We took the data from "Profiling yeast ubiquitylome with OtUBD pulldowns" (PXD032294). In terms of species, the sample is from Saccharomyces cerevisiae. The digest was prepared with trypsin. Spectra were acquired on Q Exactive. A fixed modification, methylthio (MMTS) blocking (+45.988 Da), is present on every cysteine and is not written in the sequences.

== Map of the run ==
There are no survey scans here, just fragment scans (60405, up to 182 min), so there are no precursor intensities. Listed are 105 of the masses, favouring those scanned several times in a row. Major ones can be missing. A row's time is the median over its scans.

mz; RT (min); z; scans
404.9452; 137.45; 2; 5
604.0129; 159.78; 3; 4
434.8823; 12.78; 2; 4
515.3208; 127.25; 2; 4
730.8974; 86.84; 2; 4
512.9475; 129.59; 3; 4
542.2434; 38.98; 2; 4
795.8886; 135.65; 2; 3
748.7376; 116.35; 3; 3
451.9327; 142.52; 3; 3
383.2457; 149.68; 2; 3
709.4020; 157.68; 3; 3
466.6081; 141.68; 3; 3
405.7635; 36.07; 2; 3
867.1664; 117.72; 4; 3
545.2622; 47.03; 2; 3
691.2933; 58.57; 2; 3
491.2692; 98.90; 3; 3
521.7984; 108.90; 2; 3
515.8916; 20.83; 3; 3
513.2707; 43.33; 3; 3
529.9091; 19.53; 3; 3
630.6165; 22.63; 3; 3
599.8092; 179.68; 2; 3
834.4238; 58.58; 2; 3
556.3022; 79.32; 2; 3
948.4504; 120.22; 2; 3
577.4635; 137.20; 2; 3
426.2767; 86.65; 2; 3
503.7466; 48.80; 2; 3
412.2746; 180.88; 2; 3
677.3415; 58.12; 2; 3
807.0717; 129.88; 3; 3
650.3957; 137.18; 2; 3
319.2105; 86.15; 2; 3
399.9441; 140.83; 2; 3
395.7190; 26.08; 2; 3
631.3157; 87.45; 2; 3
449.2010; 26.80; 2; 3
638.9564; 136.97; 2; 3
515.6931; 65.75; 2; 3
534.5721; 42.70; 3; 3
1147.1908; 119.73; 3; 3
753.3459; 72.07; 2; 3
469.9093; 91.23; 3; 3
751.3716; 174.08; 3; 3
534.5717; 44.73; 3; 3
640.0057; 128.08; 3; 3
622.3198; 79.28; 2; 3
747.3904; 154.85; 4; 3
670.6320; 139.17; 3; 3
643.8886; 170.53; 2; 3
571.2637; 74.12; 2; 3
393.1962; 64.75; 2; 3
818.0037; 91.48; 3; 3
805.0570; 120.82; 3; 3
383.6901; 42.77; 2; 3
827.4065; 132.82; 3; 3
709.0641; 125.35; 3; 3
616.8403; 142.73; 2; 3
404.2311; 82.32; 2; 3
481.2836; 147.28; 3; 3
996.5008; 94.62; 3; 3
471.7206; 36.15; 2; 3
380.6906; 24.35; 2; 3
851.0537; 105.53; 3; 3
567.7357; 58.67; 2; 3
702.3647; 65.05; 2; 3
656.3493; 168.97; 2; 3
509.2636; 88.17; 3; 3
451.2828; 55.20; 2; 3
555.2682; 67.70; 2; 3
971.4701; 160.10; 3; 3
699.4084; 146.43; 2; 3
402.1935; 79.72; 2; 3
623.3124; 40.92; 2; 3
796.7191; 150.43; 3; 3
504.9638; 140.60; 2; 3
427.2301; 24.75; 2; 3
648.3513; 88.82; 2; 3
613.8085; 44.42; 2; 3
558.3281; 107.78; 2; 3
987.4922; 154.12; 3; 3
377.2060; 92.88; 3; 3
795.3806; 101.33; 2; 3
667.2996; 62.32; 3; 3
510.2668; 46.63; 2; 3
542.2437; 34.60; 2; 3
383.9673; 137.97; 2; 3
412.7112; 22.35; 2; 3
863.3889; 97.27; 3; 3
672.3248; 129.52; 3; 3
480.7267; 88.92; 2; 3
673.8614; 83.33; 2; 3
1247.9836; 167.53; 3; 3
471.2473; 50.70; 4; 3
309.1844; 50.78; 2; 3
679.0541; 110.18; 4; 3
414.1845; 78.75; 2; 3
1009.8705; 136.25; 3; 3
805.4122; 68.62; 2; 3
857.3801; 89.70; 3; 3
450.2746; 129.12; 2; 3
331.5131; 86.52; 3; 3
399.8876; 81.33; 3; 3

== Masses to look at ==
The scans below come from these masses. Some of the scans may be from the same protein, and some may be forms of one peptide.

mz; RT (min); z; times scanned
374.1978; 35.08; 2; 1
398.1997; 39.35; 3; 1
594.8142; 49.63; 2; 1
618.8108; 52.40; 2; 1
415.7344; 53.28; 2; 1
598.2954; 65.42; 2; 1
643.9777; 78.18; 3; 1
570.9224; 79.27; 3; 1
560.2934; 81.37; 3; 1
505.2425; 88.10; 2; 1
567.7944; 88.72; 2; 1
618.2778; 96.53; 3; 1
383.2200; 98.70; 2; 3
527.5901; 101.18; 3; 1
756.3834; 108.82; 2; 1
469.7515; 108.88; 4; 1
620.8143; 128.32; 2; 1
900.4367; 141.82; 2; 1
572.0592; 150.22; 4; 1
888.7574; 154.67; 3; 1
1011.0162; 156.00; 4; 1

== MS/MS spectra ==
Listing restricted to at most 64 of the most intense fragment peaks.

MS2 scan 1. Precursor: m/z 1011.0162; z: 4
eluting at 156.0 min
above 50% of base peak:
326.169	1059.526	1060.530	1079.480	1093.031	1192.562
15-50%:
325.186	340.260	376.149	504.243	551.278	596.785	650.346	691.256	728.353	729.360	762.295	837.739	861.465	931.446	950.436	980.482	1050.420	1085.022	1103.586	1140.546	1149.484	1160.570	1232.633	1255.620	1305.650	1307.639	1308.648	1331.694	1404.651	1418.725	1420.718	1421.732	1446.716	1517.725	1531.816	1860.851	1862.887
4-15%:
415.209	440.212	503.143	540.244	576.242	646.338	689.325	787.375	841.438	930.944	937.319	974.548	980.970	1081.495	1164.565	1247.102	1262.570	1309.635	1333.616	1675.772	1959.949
Fragment annotation: 1093.031 = y19(2+); 326.169 = internal-PLD; 1255.620 = y22(2+); 504.243 = internal-PYDK; 1418.725 = b11; 650.346 = internal-PLDPQV; 1531.816 = b12; 340.260 = b3; 1860.851 = y16; 325.186 = internal-PQV; 931.446 = y16(2+) iso1; 861.465 = y7; 551.278 = internal-PLDPQ; 980.482 = y17(2+); 376.149 = internal-PYD; 1103.586 = y9; 1446.716 = y12; 1232.633 = y10; 1331.694 = y11; 1675.772 = y14; 787.375 = internal-PYDKPW; 930.944 = y16(2+); 576.242 = internal-PWYE; 1247.102 = y22-NH3(2+); 1959.949 = y17; 440.212 = internal-DPQV; 974.548 = y8; 689.325 = internal-PWYEI; 646.338 = y5
ID: LIIPYDKPWYEIPLDPQVGQNDDVEELSKEQIEK - 0.90
Source protein: Ribosome biogenesis protein MAK21 (MAK21, Q12176)

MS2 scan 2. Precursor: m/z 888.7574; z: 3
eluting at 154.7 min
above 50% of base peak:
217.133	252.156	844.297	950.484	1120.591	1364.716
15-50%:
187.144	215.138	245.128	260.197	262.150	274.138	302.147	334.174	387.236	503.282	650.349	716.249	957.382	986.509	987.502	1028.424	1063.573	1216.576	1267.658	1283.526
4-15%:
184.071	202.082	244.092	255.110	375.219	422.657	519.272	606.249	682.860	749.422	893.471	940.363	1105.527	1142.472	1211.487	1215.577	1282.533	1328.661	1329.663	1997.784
Fragment annotation: 1364.716 = y14; 950.484 = y10; 1120.591 = y12; 844.297 = b7; 217.133 = internal-PF-CO; 302.147 = internal-PFG; 957.382 = b8; 1028.424 = b9; 1216.576 = y24-NH3(2+); 334.174 = internal-SVF; 245.128 = internal-PF; 1283.526 = b12-NH3; 650.349 = y6; 716.249 = b6; 1063.573 = y11; 1267.658 = y13; 260.197 = y2; 503.282 = y5; 893.471 = y9; 1282.533 = b12-H2O; 1142.472 = b10; 682.860 = y14(2+); 202.082 = internal-NS; 606.249 = b11-H2O(2+); 1211.487 = b11-H2O; 375.219 = y3; 749.422 = y7; 940.363 = b8-NH3; 184.071 = internal-NS-H2O; 422.657 = b7(2+); 244.092 = internal-GAD
ID: NTDHCVQLANSAPFGLGGSVFGADIK - 0.99
Source protein: Putative aldehyde dehydrogenase-like protein YHR039C (MSC7, P38694)

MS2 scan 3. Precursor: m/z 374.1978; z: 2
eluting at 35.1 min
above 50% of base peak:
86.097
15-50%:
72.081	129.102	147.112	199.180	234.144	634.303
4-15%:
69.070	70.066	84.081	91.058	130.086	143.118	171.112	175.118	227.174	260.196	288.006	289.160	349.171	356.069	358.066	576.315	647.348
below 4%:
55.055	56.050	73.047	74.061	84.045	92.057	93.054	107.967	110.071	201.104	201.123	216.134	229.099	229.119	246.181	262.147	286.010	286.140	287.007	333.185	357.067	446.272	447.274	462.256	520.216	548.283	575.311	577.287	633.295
Fragment annotation: 86.097 = Imm-L/I; 147.112 = y1; 634.303 = y6; 234.144 = y2; 129.102 = y1-H2O; 130.086 = y1-NH3; 84.081 = Imm-K-NH3; 143.118 = a2; 171.112 = b2; 349.171 = y3; 462.256 = y4; 286.140 = b3; 216.134 = y2-H2O; 577.287 = y5; 201.123 = internal-DI-CO; 229.119 = internal-DI
ID: IGDIDSK - 0.99
Source protein: Ribosome biogenesis protein MAK21 (MAK21, Q12176)

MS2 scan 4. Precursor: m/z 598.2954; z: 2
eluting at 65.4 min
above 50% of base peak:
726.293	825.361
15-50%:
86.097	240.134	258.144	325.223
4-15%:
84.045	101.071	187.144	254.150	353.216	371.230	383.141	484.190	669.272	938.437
Fragment annotation: 825.361 = y8; 726.293 = y7; 86.097 = Imm-L/I; 240.134 = b3-H2O; 258.144 = b3; 669.272 = y6; 484.190 = y4; 383.141 = y3; 371.230 = b4; 938.437 = y9; 101.071 = Imm-Q; 353.216 = b4-H2O; 84.045 = Imm-Q-NH3
ID: VGTIVGGQTSCK - 0.99
Source protein: Prephenate dehydrogenase [NADP(+)] (TYR1, P20049)

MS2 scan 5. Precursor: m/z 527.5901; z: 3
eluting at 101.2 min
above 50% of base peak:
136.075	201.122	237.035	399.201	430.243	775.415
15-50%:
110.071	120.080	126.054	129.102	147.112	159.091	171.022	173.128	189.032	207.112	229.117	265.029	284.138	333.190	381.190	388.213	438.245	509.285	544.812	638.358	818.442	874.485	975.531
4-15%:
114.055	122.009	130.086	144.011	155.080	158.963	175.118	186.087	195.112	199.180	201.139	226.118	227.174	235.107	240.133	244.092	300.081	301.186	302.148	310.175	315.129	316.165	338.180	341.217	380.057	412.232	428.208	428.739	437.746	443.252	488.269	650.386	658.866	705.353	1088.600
Fragment annotation: 237.035 = a2; 775.415 = y7; 129.102 = y1-H2O; 975.531 = y9; 638.358 = y6; 110.071 = Imm-H; 147.112 = y1; 544.812 = y10(2+); 388.213 = y7(2+); 265.029 = b2; 438.245 = y4; 874.485 = y8; 380.057 = b3; 338.180 = internal-TVH; 437.746 = y8(2+); 130.086 = y1-NH3; 488.269 = y9(2+); 658.866 = y12(2+); 301.186 = y3; 428.739 = y8-H2O(2+)
ID: DCDIITVHSLHGPK - 0.99
Source protein: Prephenate dehydrogenase [NADP(+)] (TYR1, P20049)

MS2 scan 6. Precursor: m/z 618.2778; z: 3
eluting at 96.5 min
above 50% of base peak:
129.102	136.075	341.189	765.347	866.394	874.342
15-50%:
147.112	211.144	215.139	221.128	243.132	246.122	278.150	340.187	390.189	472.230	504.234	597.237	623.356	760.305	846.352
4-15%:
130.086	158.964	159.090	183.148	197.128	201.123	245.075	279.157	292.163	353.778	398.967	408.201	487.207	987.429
Fragment annotation: 765.347 = y6; 874.342 = b7; 866.394 = y7; 129.102 = y1-H2O; 136.075 = Imm-Y; 597.237 = b5; 246.122 = a2; 215.139 = internal-IT; 147.112 = y1; 760.305 = b6; 846.352 = a7; 504.234 = y4; 987.429 = b8; 197.128 = internal-IT-H2O; 487.207 = y4-NH3; 130.086 = y1-NH3; 159.090 = Imm-W
ID: SWDHAYNITFNNQDK - 0.99
Source protein: DNA-directed RNA polymerase III subunit RPC1 (RPO31, P04051)

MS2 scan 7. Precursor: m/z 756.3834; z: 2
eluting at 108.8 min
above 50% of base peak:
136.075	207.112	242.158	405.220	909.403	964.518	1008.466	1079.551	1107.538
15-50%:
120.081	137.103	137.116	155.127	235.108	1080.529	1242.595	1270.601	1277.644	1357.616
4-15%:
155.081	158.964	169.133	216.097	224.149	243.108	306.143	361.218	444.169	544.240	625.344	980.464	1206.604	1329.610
Fragment annotation: nothing assigned
ID: unidentified

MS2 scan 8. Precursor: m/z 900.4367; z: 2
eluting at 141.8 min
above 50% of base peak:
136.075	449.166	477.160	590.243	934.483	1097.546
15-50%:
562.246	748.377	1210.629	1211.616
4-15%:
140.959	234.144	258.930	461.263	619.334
Fragment annotation: 136.075 = Imm-Y; 590.243 = b5; 477.160 = b4; 449.166 = a4; 1097.546 = y10; 934.483 = y9; 1210.629 = y11; 562.246 = a5; 748.377 = y7; 461.263 = y4; 234.144 = y2; 619.334 = y6
ID: [-17.0265]-QSDYIIYSVEASNISK - 0.99
Source protein: Prephenate dehydrogenase [NADP(+)] (TYR1, P20049)

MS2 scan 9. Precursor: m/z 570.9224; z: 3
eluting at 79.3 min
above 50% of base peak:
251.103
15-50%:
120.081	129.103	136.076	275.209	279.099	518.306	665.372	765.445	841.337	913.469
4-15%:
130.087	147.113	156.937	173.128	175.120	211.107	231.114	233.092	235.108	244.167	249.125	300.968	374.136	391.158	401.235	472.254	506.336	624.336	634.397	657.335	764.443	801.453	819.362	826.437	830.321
Fragment annotation: 251.103 = a2; 129.103 = y1-H2O; 120.081 = Imm-F; 136.076 = Imm-Y; 913.469 = y8; 275.209 = y2; 279.099 = b2; 147.113 = y1; 826.437 = y7; 130.087 = y1-NH3; 624.336 = y5; 235.108 = internal-SF
ID: DYEFDQSTTSFDKK - 0.90
Source protein: Medium-chain fatty acid ethyl ester synthase/esterase 2 (EHT1, P38295)

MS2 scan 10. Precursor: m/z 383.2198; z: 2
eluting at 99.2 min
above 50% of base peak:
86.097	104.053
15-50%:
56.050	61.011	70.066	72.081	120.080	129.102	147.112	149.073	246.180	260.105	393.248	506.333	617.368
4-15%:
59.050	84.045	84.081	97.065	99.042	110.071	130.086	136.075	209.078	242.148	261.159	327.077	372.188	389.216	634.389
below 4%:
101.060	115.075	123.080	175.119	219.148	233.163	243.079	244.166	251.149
Fragment annotation: nothing assigned
ID: none found

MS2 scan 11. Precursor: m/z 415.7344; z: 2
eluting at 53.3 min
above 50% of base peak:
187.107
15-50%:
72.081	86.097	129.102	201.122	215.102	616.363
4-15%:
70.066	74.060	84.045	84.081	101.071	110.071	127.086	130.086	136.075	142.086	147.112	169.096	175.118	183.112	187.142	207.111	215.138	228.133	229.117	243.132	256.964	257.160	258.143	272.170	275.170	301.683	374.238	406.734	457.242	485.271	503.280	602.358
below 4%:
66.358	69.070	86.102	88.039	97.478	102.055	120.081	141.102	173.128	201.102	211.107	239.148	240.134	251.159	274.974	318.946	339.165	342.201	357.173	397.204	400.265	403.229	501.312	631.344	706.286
Fragment annotation: 187.107 = a2; 86.097 = Imm-L/I; 616.363 = y5; 72.081 = Imm-V; 129.102 = y1-H2O; 201.122 = internal-EV-CO; 215.102 = b2; 374.238 = y3; 243.132 = internal-LE; 503.280 = y4; 258.143 = y2-NH3; 147.112 = y1; 275.170 = y2; 84.081 = Imm-K-NH3; 228.133 = internal-VQ; 257.160 = y2-H2O; 101.071 = Imm-Q; 485.271 = y4-H2O; 130.086 = y1-NH3; 215.138 = internal-LE-CO; 84.045 = Imm-E-H2O; 229.117 = internal-EV; 88.039 = a1; 342.201 = internal-VLE; 211.107 = internal-EV-H2O; 102.055 = Imm-E; 339.165 = internal-EVQ-H2O; 357.173 = internal-EVQ
ID: DVLEVQK - 0.99
Source protein: Tyrosine--tRNA ligase, cytoplasmic (TYS1, P36421)

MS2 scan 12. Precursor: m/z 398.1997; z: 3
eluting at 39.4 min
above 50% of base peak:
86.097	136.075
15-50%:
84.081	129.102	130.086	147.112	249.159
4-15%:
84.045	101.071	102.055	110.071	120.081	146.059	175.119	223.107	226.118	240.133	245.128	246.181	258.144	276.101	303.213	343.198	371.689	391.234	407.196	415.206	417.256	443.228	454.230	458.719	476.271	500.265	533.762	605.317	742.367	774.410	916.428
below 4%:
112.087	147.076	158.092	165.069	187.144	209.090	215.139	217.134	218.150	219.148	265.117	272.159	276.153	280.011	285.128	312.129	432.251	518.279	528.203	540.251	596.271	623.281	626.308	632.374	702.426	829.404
Fragment annotation: 86.097 = Imm-L/I; 136.075 = Imm-Y; 84.081 = Imm-K-NH3; 129.102 = y1-H2O; 147.112 = y1; 249.159 = a2; 130.086 = y1-NH3; 371.689 = y6(2+); 84.045 = Imm-E-H2O; 110.071 = Imm-H; 102.055 = Imm-E; 458.719 = y8(2+); 605.317 = y5; 415.206 = y7(2+); 742.367 = y6; 258.144 = y2-H2O; 476.271 = y4; 916.428 = y8; 829.404 = y7; 276.153 = y2; 312.129 = internal-SSH; 540.251 = y9(2+)
ID: LYSSHESIEK - 0.99
Source protein: Pantothenate kinase CAB1 (CAB1, Q04430)

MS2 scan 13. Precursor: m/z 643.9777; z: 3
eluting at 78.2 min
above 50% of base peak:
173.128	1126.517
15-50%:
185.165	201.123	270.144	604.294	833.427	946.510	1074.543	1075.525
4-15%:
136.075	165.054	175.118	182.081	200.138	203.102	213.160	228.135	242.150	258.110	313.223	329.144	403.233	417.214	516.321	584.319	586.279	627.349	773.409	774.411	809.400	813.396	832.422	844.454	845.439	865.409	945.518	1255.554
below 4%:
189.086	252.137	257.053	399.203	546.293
Fragment annotation: 173.128 = a2; 1126.517 = y9; 201.123 = b2; 270.144 = b3-H2O; 1255.554 = y10; 136.075 = Imm-Y; 584.319 = y4; 329.144 = internal-NDV; 813.396 = y6; 865.409 = y15(2+); 175.118 = y1; 200.138 = internal-AK; 189.086 = internal-ST
ID: SISTSAKEPSENDVFYR - 0.90
Source protein: DNA-directed RNA polymerase III subunit RPC1 (RPO31, P04051)

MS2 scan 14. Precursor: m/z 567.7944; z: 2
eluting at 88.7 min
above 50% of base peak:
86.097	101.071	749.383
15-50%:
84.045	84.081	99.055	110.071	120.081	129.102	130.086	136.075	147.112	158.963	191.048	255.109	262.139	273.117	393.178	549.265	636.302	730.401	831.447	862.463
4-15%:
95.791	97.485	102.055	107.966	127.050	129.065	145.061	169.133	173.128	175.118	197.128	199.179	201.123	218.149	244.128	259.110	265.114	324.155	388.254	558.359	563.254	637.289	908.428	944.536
Fragment annotation: 86.097 = Imm-L/I; 101.071 = Imm-Q; 749.383 = y7; 129.102 = y1-H2O; 636.302 = y6; 147.112 = y1; 862.463 = y8; 84.081 = Imm-K-NH3; 393.178 = y3; 549.265 = y5; 130.086 = y1-NH3; 84.045 = Imm-Q-NH3; 273.117 = b3; 255.109 = b3-H2O; 262.139 = y2; 173.128 = internal-LS-CO; 127.050 = b2-H2O; 244.128 = y2-H2O; 201.123 = internal-LS; 145.061 = b2
ID: GSQILSGVMDK - 0.99
Source protein: DNA-directed RNA polymerase III subunit RPC1 (RPO31, P04051)

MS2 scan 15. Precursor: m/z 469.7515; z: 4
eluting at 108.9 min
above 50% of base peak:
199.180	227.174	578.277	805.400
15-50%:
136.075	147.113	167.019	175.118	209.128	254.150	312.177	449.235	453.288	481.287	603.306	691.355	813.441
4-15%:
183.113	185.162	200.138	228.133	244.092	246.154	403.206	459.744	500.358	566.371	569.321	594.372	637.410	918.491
Fragment annotation: 199.180 = a2; 578.277 = y4; 227.174 = b2; 805.400 = y6; 175.118 = y1; 449.235 = y3; 691.355 = y5; 312.177 = y2; 459.744 = y7(2+); 403.206 = y6(2+); 918.491 = y7; 200.138 = internal-LN-CO; 244.092 = internal-NE; 569.321 = b5; 228.133 = internal-LN
ID: LIVNEQNFLNIEHHR - 0.99
Source protein: Glucosidase 2 subunit alpha (ROT2, P38138)

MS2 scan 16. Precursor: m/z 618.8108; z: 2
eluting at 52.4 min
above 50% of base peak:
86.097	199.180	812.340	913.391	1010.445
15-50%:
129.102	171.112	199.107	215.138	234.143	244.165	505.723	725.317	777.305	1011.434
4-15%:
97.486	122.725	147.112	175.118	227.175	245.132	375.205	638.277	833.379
Fragment annotation: 199.180 = a2; 86.097 = Imm-L/I; 812.340 = y8; 1010.445 = y10; 913.391 = y9; 171.112 = internal-PT-CO; 234.143 = y2; 199.107 = internal-PT; 505.723 = y10(2+); 129.102 = y1-H2O; 725.317 = y7; 227.175 = b2; 147.112 = y1; 638.277 = y6
ID: IIPTSSGTMDSK - 0.99
Source protein: Pantothenate kinase CAB1 (CAB1, Q04430)

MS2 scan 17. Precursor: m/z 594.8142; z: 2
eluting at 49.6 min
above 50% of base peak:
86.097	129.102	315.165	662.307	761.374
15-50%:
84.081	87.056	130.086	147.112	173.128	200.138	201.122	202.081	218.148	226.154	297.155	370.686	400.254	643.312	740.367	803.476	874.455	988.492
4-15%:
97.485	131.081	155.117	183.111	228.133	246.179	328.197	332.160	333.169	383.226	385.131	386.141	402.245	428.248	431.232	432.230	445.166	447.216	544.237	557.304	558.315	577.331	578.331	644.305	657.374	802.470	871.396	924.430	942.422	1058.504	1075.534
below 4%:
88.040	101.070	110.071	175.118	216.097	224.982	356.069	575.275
Fragment annotation: 761.374 = y7; 662.307 = y6; 86.097 = Imm-L/I; 129.102 = y1-H2O; 315.165 = b3; 147.112 = y1; 87.056 = Imm-N; 200.138 = y2-H2O; 84.081 = Imm-K-NH3; 130.086 = y1-NH3; 218.148 = y2; 297.155 = b3-H2O; 874.455 = y8; 400.254 = a4; 173.128 = a2; 201.122 = b2; 988.492 = y9; 202.081 = internal-SN; 1075.534 = y10; 428.248 = b4; 447.216 = y4; 228.133 = internal-NI; 183.111 = b2-H2O; 445.166 = internal-SQND; 644.305 = y6-H2O; 1058.504 = y10-NH3; 101.070 = Imm-Q; 216.097 = internal-SQ; 575.275 = y5; 88.040 = Imm-D
ID: LSNIVSQNDAK - 0.99
Source protein: Tyrosine--tRNA ligase, cytoplasmic (TYS1, P36421)

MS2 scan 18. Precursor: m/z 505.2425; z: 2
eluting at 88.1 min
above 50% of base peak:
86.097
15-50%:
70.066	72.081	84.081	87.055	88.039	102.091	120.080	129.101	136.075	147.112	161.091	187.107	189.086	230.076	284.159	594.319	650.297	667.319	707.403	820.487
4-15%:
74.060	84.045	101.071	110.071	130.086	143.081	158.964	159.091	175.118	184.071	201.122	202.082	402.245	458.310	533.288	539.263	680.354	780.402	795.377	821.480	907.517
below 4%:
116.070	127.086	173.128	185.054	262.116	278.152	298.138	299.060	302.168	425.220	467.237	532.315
Fragment annotation: 86.097 = Imm-L/I; 120.080 = Imm-F; 88.039 = Imm-D; 230.076 = b2; 84.081 = Imm-K-NH3; 129.101 = y1-H2O; 650.297 = y5-NH3; 147.112 = y1; 667.319 = y5; 87.055 = a1; 130.086 = y1-NH3; 780.402 = y6; 202.082 = a2; 539.263 = y4; 84.045 = Imm-Q-NH3; 101.071 = Imm-Q; 425.220 = y3; 278.152 = y2
ID: NDLQNFMK - 0.99
Source protein: Ribosome biogenesis protein MAK21 (MAK21, Q12176)

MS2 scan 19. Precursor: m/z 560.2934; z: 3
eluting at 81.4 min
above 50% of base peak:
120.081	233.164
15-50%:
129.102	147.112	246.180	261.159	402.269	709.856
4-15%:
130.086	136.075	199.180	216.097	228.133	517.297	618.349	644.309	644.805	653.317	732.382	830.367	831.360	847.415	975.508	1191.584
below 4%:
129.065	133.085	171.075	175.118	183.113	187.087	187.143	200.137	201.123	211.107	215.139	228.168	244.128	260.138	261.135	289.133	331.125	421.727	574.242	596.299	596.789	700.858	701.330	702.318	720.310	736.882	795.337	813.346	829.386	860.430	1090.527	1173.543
Fragment annotation: 120.081 = Imm-F; 233.164 = a2; 261.159 = b2; 129.102 = y1-H2O; 709.856 = y13(2+); 402.269 = y4; 147.112 = y1; 246.180 = y2; 847.415 = y8; 653.317 = y12(2+); 130.086 = y1-NH3; 228.133 = internal-IN; 975.508 = y9; 517.297 = y5; 644.805 = y12-NH3(2+); 1191.584 = y11; 732.382 = y7; 216.097 = internal-NT; 644.309 = y12-H2O(2+); 618.349 = y6; 1090.527 = y10; 596.299 = y11(2+); 244.128 = internal-DK; 700.858 = y13-H2O(2+); 228.168 = y2-H2O; 200.137 = internal-IN-CO; 331.125 = internal-NTD
ID: FLINTDKDNTN[+0.9840]GVVK - 0.99
Source protein: Ribosome biogenesis protein MAK21 (MAK21, Q12176)

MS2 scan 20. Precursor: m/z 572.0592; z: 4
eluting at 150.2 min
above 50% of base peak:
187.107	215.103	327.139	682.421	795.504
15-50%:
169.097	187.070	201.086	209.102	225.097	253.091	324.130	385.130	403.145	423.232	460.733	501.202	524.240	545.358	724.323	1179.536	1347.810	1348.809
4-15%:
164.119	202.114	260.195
Fragment annotation: 215.103 = b2; 682.421 = y6; 795.504 = y7; 187.107 = a2; 201.086 = internal-AE; 187.070 = internal-DA; 1348.809 = y12 iso1; 1347.810 = y12; 209.102 = internal-AH; 253.091 = internal-HD; 423.232 = internal-LHAT; 225.097 = internal-HD-CO; 403.145 = internal-DAES; 324.130 = internal-AHD; 545.358 = y5; 260.195 = y2
ID: VDAESIAHDPLENVLHATIIK - 0.90
Source protein: Glucosidase 2 subunit alpha (ROT2, P38138)

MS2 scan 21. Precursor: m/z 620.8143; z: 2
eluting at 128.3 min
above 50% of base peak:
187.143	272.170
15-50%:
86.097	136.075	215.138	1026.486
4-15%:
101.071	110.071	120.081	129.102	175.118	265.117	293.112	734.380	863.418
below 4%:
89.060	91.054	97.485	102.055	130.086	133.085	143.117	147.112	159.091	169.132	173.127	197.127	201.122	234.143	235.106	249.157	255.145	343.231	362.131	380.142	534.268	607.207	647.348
Fragment annotation: 272.170 = y2; 187.143 = a2; 136.075 = Imm-Y; 215.138 = b2; 86.097 = Imm-L/I; 1026.486 = y8; 734.380 = y6; 120.081 = Imm-F; 175.118 = y1; 863.418 = y7; 265.117 = internal-YE-CO; 293.112 = internal-YE; 255.145 = y2-NH3; 197.127 = b2-H2O; 380.142 = internal-YES; 534.268 = y4; 201.122 = internal-SL; 102.055 = Imm-E; 362.131 = internal-YES-H2O; 173.127 = internal-SL-CO; 647.348 = y5
ID: TLYESLFDPR - 0.99
Source protein: Ribosome biogenesis protein MAK21 (MAK21, Q12176)

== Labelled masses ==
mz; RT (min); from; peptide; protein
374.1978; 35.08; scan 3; IGDIDSK; MAK21
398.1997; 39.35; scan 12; LYSSHESIEK; CAB1
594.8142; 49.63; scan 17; LSNIVSQNDAK; TYS1
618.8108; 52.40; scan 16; IIPTSSGTMDSK; CAB1
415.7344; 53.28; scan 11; DVLEVQK; TYS1
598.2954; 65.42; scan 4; VGTIVGGQTSCK; TYR1
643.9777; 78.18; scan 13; SISTSAKEPSENDVFYR; RPO31
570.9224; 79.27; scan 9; DYEFDQSTTSFDKK; EHT1
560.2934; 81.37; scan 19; FLINTDKDNTN[+0.9840]GVVK; MAK21
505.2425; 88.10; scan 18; NDLQNFMK; MAK21
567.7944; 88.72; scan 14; GSQILSGVMDK; RPO31
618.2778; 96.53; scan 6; SWDHAYNITFNNQDK; RPO31
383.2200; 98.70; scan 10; unassigned; -
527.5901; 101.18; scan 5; DCDIITVHSLHGPK; TYR1
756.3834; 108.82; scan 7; unassigned; -
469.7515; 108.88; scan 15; LIVNEQNFLNIEHHR; ROT2
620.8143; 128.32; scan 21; TLYESLFDPR; MAK21
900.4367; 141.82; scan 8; [-17.0265]-QSDYIIYSVEASNISK; TYR1
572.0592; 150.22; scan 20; VDAESIAHDPLENVLHATIIK; ROT2
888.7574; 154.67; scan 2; NTDHCVQLANSAPFGLGGSVFGADIK; MSC7
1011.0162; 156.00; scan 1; LIIPYDKPWYEIPLDPQVGQNDDVEELSKEQIEK; MAK21

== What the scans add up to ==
- Scans 1, 3, 18, 19 and 21: 5 peptides of Ribosome biogenesis protein MAK21 (MAK21, Q12176). These scans cover residues 99-106, 211-244, 420-426, 501-515 and 621-630 of its 1025 residues.
- Scans 4, 5 and 8: 3 peptides of Prephenate dehydrogenase [NADP(+)] (TYR1, P20049). These scans cover residues 72-87, 98-109 and 123-136 of its 452 residues.
- Scans 6, 13 and 14: 3 peptides of DNA-directed RNA polymerase III subunit RPC1 (RPO31, P04051). These scans cover residues 656-666, 938-952 and 1243-1259 of its 1460 residues.
- Scans 11 and 17: 2 peptides of Tyrosine--tRNA ligase, cytoplasmic (TYS1, P36421). These scans cover residues 31-37 and 140-150 of its 394 residues.
- Scans 12 and 16: 2 peptides of Pantothenate kinase CAB1 (CAB1, Q04430). These scans cover residues 135-146 and 259-268 of its 367 residues.
- Scans 15 and 20: 2 peptides of Glucosidase 2 subunit alpha (ROT2, P38138). These scans cover residues 55-75 and 207-221 of its 954 residues.